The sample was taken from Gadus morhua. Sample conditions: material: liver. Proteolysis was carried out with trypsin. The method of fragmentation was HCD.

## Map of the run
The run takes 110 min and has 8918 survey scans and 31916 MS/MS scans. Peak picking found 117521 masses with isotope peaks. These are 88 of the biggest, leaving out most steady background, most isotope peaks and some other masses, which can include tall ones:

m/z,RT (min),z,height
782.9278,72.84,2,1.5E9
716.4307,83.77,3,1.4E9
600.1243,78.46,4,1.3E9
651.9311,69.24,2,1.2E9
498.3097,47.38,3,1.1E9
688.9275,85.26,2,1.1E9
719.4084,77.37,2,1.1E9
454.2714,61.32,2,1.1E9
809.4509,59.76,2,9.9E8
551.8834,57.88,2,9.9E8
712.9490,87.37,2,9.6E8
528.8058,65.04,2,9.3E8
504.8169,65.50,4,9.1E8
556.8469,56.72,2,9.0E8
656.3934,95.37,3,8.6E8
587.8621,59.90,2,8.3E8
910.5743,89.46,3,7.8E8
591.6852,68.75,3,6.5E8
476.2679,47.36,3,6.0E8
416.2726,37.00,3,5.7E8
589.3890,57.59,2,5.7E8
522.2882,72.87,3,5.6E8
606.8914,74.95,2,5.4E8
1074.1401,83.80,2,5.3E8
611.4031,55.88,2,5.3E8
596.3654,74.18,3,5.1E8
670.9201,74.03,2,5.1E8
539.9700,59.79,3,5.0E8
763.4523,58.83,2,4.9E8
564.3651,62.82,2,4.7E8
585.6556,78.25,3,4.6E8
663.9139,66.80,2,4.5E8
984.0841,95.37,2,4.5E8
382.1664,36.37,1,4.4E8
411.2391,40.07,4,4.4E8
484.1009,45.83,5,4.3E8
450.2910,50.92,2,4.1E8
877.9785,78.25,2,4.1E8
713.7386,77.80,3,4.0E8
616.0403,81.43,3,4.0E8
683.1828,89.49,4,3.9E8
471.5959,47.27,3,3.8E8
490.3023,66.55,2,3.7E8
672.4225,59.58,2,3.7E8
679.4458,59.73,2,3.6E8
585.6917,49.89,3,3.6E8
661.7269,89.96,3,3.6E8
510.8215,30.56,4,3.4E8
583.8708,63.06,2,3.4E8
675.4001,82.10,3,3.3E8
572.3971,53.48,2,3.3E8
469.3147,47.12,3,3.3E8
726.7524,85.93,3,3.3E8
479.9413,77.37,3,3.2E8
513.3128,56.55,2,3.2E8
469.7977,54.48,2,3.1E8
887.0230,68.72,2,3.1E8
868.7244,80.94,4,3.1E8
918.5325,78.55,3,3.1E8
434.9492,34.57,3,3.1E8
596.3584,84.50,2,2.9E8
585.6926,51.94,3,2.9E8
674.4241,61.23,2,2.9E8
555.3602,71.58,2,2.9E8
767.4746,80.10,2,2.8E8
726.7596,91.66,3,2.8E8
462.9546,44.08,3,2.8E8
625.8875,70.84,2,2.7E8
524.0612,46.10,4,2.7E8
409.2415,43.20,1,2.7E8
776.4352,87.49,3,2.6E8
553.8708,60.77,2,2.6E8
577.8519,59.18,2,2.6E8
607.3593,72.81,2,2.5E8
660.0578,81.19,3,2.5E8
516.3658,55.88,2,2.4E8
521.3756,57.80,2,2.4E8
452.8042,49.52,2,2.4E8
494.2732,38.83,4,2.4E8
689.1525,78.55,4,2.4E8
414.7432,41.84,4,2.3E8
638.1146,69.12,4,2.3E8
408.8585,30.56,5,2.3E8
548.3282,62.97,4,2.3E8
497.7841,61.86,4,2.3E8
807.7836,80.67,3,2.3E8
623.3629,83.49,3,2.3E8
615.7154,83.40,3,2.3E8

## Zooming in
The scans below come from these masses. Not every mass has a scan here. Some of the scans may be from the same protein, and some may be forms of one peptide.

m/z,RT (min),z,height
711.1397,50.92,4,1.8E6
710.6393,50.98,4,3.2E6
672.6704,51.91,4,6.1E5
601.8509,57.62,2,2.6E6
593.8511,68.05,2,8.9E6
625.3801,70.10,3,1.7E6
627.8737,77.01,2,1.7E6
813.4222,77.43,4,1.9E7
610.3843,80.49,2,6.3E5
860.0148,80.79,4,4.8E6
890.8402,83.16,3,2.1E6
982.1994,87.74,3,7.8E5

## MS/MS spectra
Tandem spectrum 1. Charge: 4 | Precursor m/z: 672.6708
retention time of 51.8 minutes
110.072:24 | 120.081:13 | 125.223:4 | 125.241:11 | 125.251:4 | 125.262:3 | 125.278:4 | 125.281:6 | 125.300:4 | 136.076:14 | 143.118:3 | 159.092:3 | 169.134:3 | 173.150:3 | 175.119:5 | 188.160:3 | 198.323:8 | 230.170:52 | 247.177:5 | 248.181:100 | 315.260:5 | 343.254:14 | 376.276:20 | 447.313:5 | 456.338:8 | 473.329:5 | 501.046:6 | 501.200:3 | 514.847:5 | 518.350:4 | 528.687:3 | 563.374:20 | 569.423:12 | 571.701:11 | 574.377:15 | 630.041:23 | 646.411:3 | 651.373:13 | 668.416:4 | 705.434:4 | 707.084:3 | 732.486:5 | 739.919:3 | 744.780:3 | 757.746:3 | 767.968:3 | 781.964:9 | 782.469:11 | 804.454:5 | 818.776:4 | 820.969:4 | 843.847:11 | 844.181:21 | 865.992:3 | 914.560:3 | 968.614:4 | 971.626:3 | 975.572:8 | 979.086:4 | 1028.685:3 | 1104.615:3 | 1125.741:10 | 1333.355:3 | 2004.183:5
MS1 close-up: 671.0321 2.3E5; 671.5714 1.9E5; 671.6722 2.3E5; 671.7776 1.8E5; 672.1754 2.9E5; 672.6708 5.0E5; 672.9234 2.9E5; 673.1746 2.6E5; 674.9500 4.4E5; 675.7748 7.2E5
Peak assignments:
- 136.076: Imm-Y
- 230.170: tag ion
- 315.260: a1
- 343.254: b1
- 376.276: y1
- 456.338: b2
- 514.847: y5^2
- 528.687: y8^3
- 563.374: y6^2
- 569.423: b3
- 571.701: y9^3
- 574.377: y3
- 668.416: parent-17^4
- 705.434: b12^3
- 707.084: y12^3
- 732.486: b4
- 744.780: y13^3
- 781.964: b9^2
- 782.469: y14^3
- 914.560: y10^2
- 975.572: b6
- 1028.685: y5
- 1104.615: b7
- 1125.741: y6
Possible sequences: {"[+229.1629]-ILLYQDETK[+229.1629]PPK[+229.1629]PTK[+229.1629]": "99%"}

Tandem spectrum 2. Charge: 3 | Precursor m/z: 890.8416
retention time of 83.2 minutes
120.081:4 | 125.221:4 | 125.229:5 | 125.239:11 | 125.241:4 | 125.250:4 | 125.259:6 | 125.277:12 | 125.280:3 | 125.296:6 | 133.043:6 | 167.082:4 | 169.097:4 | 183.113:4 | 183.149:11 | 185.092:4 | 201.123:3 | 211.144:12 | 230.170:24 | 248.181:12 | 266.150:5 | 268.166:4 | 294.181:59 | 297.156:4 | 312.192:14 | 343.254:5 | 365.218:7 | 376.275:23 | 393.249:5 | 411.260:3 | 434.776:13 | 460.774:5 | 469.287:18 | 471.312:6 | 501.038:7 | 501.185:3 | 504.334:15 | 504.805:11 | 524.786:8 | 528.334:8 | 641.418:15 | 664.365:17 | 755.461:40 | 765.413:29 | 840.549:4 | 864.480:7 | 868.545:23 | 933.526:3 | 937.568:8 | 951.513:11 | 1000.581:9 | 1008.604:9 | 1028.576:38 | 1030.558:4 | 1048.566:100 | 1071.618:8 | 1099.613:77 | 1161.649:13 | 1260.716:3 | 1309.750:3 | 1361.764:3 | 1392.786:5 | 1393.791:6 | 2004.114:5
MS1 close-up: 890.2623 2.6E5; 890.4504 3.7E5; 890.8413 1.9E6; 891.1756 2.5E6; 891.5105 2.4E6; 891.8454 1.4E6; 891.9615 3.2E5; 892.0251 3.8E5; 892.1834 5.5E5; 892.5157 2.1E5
Peak assignments:
- 133.043: Imm-C(cam)
- 167.082: internal PS-18
- 169.097: internal AP
- 183.113: internal TV-18
- 183.149: internal PL-28
- 185.092: internal PS
- 201.123: internal TV
- 211.144: internal PL
- 230.170: tag ion
- 294.181: internal PLT-18
- 312.192: internal PLT
- 343.254: b1
- 376.275: y1
- 411.260: internal PLTV
- 471.312: b2
- 504.334: y2
- 524.786: y7^2
- 528.334: b3
- 641.418: b4
- 664.365: y3
- 755.461: b5
- 765.413: y4
- 840.549: a6
- 864.480: y5
- 868.545: b6
- 951.513: y6
- 1000.581: a7
- 1028.576: b7
- 1030.558: y7-18
- 1048.566: y7
- 1071.618: a8
- 1099.613: b8
- 1161.649: y8
- 1260.716: y9
- 1309.750: b10
- 1361.764: y10
- 1392.786: b11-18
- 1393.791: b11-18 isotope
Possible sequences: {"[+229.1629]-LQGLNLC[+57.0215]APLTVLPSVTC[+57.0215]QK[+229.1629]": "99%"}

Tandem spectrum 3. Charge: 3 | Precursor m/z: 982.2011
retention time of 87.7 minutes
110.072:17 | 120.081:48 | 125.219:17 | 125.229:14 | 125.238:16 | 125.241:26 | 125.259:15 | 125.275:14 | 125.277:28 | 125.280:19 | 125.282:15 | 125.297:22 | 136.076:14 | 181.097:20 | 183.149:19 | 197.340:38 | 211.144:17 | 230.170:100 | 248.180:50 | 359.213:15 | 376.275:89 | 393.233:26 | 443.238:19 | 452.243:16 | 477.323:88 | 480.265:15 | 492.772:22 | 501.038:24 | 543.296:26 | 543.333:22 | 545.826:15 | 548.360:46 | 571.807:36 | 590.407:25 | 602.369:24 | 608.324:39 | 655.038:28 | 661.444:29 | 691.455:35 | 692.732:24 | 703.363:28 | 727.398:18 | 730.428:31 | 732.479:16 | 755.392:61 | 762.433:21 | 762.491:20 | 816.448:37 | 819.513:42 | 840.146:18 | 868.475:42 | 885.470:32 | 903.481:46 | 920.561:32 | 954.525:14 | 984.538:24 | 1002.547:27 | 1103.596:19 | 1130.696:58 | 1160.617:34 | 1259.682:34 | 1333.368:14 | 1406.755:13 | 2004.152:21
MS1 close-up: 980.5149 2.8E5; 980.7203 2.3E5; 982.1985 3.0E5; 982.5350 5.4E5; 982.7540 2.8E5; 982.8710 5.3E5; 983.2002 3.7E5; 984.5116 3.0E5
Peak assignments:
- 120.081: Imm-F
- 183.149: internal PL-28
- 211.144: internal PL
- 230.170: tag ion
- 359.213: b1
- 376.275: y1
- 477.323: y2
- 543.333: b3
- 590.407: y3
- 691.455: y4
- 703.363: b4
- 762.491: y5
- 816.448: b5
- 819.513: y6
- 885.470: b6-18
- 903.481: b6
- 920.561: y7
- 984.538: b7-18
- 1002.547: b7
- 1103.596: b8
- 1130.696: y9
- 1160.617: b9
- 1259.682: b10
- 1406.755: b11
Possible sequences: {"[+229.1629]-ELAC[+57.0215]LSVTGVFFTC[+57.0215]PLTGATLTK[+229.1629]": "99%"}

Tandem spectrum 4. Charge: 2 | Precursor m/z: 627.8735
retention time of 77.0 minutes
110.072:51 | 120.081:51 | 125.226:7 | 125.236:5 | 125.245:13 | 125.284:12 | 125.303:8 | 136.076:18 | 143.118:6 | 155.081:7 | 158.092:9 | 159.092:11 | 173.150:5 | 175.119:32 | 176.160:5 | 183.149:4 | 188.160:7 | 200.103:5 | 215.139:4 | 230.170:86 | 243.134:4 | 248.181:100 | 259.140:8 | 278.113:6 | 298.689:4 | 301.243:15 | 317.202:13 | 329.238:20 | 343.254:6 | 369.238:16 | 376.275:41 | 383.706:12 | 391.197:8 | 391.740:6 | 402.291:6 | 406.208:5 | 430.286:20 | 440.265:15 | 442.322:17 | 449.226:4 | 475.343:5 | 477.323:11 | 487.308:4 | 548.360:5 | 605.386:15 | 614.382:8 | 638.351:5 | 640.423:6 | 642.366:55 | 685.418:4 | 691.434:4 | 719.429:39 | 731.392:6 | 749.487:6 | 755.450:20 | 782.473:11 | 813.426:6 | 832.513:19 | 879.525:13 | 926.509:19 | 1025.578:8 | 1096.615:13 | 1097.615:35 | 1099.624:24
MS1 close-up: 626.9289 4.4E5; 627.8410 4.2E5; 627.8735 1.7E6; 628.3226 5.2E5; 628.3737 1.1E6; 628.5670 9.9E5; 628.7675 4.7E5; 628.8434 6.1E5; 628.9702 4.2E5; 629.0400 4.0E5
Peak assignments:
- 120.081: Imm-F
- 136.076: Imm-Y
- 158.092: y1-17
- 175.119: y1
- 230.170: tag ion
- 259.140: y2-17
- 301.243: a1
- 329.238: b1
- 391.197: internal LYN
- 406.208: y3-17
- 442.322: b2
- 605.386: b3
- 691.434: a4
- 719.429: b4
- 813.426: y6
- 832.513: b5
- 926.509: y7
Possible sequences: {"[+229.1629]-VLYNLFTR": "99%"}

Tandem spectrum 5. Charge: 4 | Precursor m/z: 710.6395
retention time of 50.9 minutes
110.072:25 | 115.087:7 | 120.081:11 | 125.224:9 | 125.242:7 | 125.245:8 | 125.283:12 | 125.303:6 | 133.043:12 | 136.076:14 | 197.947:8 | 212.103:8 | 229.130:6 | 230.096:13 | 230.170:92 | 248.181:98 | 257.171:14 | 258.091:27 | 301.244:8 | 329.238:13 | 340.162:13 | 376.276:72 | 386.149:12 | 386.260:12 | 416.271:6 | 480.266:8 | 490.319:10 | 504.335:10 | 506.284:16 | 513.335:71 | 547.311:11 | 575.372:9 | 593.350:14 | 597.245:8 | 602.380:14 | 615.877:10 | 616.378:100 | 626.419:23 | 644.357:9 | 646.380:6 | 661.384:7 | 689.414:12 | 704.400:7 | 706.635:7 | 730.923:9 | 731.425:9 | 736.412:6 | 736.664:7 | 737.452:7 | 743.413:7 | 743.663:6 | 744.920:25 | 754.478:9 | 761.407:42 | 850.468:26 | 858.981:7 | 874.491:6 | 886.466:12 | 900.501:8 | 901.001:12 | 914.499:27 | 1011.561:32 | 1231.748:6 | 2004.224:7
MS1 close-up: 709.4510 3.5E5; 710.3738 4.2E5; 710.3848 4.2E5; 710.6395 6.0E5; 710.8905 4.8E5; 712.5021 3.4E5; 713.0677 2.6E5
Peak assignments:
- 110.072: Imm-H
- 133.043: Imm-C(cam)
- 212.103: internal PN
- 230.096: internal PC[+57.0215]-28
- 230.170: tag ion
- 257.171: y2^2
- 258.091: internal PC[+57.0215]
- 301.244: a1
- 329.238: b1
- 340.162: internal PNQ
- 376.276: y1
- 386.149: internal QPC[+57.0215]
- 416.271: b2
- 506.284: y6^2
- 513.335: y2
- 547.311: b3
- 597.245: internal PC[+57.0215]PNQ
- 616.378: b7^2
- 626.419: y3
- 646.380: b4
- 736.412: b9-17^2
- 737.452: y4-17
- 744.920: b9^2
- 754.478: y4
- 761.407: b5
- 850.468: b11^2
- 874.491: b6
- 1011.561: y6
- 1231.748: b7
Possible sequences: {"[+229.1629]-VSMVDIK[+229.1629]PC[+57.0215]PNQPC[+57.0215]QLHK[+229.1629] as its M+1 isotope": "95%"}

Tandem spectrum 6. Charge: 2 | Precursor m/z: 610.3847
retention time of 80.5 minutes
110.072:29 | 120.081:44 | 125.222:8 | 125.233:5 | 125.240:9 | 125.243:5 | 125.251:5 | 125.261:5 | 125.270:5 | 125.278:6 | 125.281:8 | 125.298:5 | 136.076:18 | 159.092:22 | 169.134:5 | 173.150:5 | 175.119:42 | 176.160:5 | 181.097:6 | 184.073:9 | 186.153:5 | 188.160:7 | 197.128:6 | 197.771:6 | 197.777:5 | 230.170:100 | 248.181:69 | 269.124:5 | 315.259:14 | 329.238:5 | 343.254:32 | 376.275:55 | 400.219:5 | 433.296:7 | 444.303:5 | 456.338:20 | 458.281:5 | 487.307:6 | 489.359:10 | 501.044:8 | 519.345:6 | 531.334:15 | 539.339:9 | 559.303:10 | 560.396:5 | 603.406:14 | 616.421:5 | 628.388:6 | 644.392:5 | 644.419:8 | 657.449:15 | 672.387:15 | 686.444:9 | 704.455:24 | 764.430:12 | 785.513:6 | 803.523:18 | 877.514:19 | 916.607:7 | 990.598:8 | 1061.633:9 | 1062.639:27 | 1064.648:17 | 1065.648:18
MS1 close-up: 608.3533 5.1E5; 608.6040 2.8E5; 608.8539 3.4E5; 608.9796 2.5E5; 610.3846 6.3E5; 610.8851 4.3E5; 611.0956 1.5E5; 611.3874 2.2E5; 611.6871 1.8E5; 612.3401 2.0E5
Peak assignments:
- 120.081: Imm-F
- 175.119: y1
- 230.170: tag ion
- 315.259: a1
- 343.254: b1
- 400.219: y3-17
- 456.338: b2
- 603.406: b3
- 686.444: b4-18
- 704.455: b4
- 764.430: y6
- 785.513: b5-18
- 803.523: b5
- 877.514: y7
- 916.607: b6
Possible sequences: {"[+229.1629]-LLFTVLER": "99%"}

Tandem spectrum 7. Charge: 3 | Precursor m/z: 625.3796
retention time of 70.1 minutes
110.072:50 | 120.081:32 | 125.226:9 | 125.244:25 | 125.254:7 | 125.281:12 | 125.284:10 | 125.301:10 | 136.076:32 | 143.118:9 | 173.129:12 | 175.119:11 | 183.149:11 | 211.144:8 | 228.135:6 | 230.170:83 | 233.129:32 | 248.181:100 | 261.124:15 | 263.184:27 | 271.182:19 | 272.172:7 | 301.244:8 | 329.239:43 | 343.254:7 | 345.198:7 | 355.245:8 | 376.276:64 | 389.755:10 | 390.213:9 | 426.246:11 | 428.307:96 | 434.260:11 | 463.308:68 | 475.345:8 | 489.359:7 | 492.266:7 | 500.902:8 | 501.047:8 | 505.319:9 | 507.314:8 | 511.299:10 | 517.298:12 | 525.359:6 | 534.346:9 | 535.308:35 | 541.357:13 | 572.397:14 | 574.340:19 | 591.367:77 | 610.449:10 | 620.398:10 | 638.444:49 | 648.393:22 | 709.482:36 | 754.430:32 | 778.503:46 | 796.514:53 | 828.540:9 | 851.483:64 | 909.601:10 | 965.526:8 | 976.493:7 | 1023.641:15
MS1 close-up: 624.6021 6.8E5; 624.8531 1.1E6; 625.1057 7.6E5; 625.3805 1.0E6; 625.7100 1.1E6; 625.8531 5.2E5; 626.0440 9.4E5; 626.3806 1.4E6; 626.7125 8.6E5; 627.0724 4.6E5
Peak assignments:
- 136.076: Imm-Y
- 183.149: internal PI-28
- 211.144: internal PI
- 228.135: internal LN
- 230.170: tag ion
- 233.129: internal PY-28
- 261.124: internal PY
- 301.244: a1
- 329.239: b1
- 376.276: y1
- 426.246: y5^2
- 428.307: b2
- 463.308: y2
- 525.359: b3
- 574.340: y3-17
- 591.367: y3
- 610.449: a4
- 638.444: b4
- 709.482: b5
- 754.430: y4
- 778.503: b6-18
- 796.514: b6
- 851.483: y5
- 909.601: b7
- 965.526: y6
- 1023.641: b8
Possible sequences: {"[+229.1629]-VVPIASLNPYQSK[+229.1629]": "99%"}

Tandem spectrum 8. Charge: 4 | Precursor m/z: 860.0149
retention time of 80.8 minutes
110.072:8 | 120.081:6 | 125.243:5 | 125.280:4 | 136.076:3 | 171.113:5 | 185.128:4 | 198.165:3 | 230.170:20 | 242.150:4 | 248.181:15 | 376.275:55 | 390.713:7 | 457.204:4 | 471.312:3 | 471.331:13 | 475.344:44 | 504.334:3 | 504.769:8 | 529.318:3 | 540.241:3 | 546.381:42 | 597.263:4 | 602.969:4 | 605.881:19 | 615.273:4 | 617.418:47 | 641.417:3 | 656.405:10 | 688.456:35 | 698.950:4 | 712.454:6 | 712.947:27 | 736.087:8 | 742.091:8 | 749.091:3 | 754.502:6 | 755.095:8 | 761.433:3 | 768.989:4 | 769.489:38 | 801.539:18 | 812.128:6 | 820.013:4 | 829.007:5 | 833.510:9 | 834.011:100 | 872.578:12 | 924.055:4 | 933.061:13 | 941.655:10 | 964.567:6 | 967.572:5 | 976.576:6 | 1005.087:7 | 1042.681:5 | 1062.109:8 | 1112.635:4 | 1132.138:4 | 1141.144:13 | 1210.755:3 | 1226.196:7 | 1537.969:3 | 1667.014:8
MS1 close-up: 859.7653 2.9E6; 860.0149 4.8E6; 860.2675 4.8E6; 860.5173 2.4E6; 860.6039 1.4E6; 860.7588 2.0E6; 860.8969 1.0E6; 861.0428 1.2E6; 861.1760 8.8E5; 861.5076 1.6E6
Peak assignments:
- 171.113: internal GL
- 185.128: internal LA
- 230.170: tag ion
- 242.150: internal GLA
- 376.275: y1
- 457.204: internal PTSGN
- 471.312: b3
- 471.331: b5^2
- 475.344: y2
- 546.381: y3
- 605.881: b8^2
- 617.418: y4
- 656.405: b9^2
- 688.456: y5
- 712.947: b10^2
- 769.489: b11^2
- 801.539: y6
- 834.011: b12^2
- 872.578: y7
- 924.055: b14-18^2
- 933.061: b14^2
- 941.655: b5
- 967.572: b15-18^2
- 976.576: b15^2
- 1005.087: b16^2
- 1042.681: y9
- 1062.109: b17^2
- 1112.635: b18^2
- 1132.138: b19-18^2
- 1141.144: b19^2
- 1210.755: b8
- 1226.196: b21^2
- 1537.969: b11
- 1667.014: b12
Possible sequences: {"[+229.1629]-AGLLK[+229.1629]PGDTIIEPTSGNTGIGLALAAAVK[+229.1629] as its M+1 isotope": "99%"}

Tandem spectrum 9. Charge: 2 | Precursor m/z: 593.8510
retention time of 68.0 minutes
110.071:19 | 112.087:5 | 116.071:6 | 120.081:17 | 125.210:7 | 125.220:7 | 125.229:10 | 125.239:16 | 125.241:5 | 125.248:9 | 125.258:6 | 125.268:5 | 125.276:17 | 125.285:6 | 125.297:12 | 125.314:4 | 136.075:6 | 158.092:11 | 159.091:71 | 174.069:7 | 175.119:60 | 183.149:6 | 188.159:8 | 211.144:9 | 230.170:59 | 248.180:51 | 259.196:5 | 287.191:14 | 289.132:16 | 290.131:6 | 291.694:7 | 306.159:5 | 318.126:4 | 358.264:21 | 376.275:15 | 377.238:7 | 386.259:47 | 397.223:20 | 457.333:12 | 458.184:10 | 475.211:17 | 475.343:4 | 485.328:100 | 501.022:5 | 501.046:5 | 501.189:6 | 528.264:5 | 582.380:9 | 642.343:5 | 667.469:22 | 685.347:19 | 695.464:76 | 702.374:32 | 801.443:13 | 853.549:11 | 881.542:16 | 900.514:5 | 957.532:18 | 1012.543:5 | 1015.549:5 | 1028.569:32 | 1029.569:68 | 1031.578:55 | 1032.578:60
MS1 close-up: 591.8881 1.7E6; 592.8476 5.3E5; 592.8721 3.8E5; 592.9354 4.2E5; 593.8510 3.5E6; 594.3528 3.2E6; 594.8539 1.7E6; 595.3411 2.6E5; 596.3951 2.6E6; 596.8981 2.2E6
Peak assignments:
- 112.087: Imm-R-17
- 158.092: y1-17
- 159.091: Imm-W
- 175.119: y1
- 183.149: internal PL-28
- 211.144: internal PL
- 230.170: tag ion
- 259.196: a1
- 287.191: b1
- 289.132: y2-17
- 290.131: internal WM-28
- 306.159: y2
- 318.126: internal WM
- 358.264: a2
- 386.259: b2
- 397.223: internal PLW
- 457.333: a3
- 475.211: y3-17
- 485.328: b3
- 528.264: internal PLWM
- 582.380: b4
- 667.469: a5
- 685.347: y5-17
- 695.464: b5
- 702.374: y5
- 801.443: y6
- 853.549: a6
- 881.542: b6
- 900.514: y7
Possible sequences: {"[+229.1629]-GVVPLWMR": "99%"}

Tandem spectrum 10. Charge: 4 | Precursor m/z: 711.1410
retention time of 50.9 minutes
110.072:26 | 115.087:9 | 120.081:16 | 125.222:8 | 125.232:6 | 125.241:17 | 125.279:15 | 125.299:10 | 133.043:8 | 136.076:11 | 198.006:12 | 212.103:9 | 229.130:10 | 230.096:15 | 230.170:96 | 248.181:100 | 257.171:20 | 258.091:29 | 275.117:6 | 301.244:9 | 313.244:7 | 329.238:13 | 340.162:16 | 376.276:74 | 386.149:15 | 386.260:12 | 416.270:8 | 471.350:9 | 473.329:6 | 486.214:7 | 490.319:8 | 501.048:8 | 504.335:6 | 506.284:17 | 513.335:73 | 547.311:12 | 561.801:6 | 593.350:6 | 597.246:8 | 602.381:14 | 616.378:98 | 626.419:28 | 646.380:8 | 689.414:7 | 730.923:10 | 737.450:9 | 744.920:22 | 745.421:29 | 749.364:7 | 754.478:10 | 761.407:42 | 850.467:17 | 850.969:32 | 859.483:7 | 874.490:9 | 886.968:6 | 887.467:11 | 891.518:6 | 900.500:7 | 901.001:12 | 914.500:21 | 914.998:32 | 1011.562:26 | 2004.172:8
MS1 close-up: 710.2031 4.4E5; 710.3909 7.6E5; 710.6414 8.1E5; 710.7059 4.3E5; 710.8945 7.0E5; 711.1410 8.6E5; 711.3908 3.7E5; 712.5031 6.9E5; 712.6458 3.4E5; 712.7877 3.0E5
Peak assignments:
- 110.072: Imm-H
- 133.043: Imm-C(cam)
- 212.103: internal PN
- 230.096: internal PC[+57.0215]-28
- 230.170: tag ion
- 257.171: y2^2
- 258.091: internal PC[+57.0215]
- 301.244: a1
- 329.238: b1
- 340.162: internal PNQ
- 376.276: y1
- 386.149: internal QPC[+57.0215]
- 416.270: b2
- 471.350: internal IK[+229.1629]
- 506.284: y6^2
- 513.335: y2
- 547.311: b3
- 561.801: y7-17^2
- 597.246: internal PC[+57.0215]PNQ
- 616.378: b7^2
- 626.419: y3
- 646.380: b4
- 737.450: y4-17
- 744.920: b9^2
- 745.421: b9^2 isotope
- 754.478: y4
- 761.407: b5
- 850.467: b11^2
- 850.969: b11^2 isotope
- 874.490: b6
- 914.500: y5
- 1011.562: y6
Possible sequences: {"[+229.1629]-VSMVDIK[+229.1629]PC[+57.0215]PNQPC[+57.0215]QLHK[+229.1629] as its M+3 isotope": "80%", "[+229.1629]-VSMVDIK[+229.1629]PC[+57.0215]PN[+0.9840]QPC[+57.0215]QLHK[+229.1629] as its M+2 isotope": "10%", "[+229.1629]-VSMVDIK[+229.1629]PC[+57.0215]PNQ[+0.9840]PC[+57.0215]QLHK[+229.1629] as its M+2 isotope": "5%"}

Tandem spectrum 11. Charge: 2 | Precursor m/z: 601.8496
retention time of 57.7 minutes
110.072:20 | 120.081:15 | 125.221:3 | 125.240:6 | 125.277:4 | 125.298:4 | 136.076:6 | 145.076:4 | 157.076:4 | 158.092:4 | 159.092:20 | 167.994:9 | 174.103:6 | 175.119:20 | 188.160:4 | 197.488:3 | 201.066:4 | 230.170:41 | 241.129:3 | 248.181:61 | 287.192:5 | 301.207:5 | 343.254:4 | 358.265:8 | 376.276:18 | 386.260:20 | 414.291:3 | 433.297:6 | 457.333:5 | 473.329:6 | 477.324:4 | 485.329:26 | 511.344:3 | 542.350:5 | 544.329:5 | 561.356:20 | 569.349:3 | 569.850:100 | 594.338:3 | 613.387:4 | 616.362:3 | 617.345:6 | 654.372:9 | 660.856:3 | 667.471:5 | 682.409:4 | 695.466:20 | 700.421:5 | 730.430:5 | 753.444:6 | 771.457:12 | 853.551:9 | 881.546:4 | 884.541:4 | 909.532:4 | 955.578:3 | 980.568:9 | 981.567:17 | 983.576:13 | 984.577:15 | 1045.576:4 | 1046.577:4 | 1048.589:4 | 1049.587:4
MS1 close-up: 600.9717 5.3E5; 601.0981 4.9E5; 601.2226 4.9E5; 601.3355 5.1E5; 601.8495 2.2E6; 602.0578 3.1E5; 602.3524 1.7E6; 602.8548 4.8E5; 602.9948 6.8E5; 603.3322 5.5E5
Compared with scan 9, the neutral mass is about 16.00 Da heavier. Shared peaks include that scan's b1, b2, b3, b5, b6 and y1.
Peak assignments:
- 158.092: y1-17
- 159.092: Imm-W
- 175.119: y1
- 230.170: tag ion
- 287.192: b1
- 358.265: a2
- 386.260: b2
- 457.333: a3
- 485.329: b3
- 569.850: parent-64^2
- 654.372: y5-64
- 667.471: a5
- 695.466: b5
- 753.444: y6-64
- 853.551: a6
- 881.546: b6
Possible sequences: {"[+229.1629]-GVVPLWM[+15.9949]R": "98%"}

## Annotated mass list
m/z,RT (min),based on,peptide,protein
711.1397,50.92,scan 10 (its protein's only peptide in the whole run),[+229.1629]-VSMVDIK[+229.1629]PC[+57.0215]PNQPC[+57.0215]QLHK[+229.1629] as its M+3 isotope (uncertain),npc2 (rests on one peptide)
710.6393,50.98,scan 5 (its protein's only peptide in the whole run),[+229.1629]-VSMVDIK[+229.1629]PC[+57.0215]PNQPC[+57.0215]QLHK[+229.1629] as its M+1 isotope,npc2 (rests on one peptide)
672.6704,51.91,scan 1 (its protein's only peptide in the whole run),[+229.1629]-ILLYQDETK[+229.1629]PPK[+229.1629]PTK[+229.1629],CAVIN1 (rests on one peptide)
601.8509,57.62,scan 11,[+229.1629]-GVVPLWM[+15.9949]R,slc25a3b
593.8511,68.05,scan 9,[+229.1629]-GVVPLWMR,slc25a3b
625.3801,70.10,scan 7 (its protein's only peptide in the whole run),[+229.1629]-VVPIASLNPYQSK[+229.1629],RPA1 (rests on one peptide)
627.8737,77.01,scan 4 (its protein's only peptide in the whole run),[+229.1629]-VLYNLFTR,PARVA (rests on one peptide)
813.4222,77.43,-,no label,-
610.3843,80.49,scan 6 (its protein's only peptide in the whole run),[+229.1629]-LLFTVLER,ncapd2 (rests on one peptide)
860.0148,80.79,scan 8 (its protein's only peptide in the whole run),[+229.1629]-AGLLK[+229.1629]PGDTIIEPTSGNTGIGLALAAAVK[+229.1629] as its M+1 isotope,Cystathionine beta-synthase (A0A8C5BAE0) (rests on one peptide)
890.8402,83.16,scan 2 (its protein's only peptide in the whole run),[+229.1629]-LQGLNLC[+57.0215]APLTVLPSVTC[+57.0215]QK[+229.1629],Cystathionine beta-synthase (A0A8C5BAE0) (rests on one peptide)
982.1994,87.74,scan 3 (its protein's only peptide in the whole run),[+229.1629]-ELAC[+57.0215]LSVTGVFFTC[+57.0215]PLTGATLTK[+229.1629],ubxn6 (rests on one peptide)

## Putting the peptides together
- Scans 2 and 8: 2 peptides of Cystathionine beta-synthase (LOC115542984, A0A8C5BAE0). These scans cover residues 161-189 and 442-461 of its 588 residues.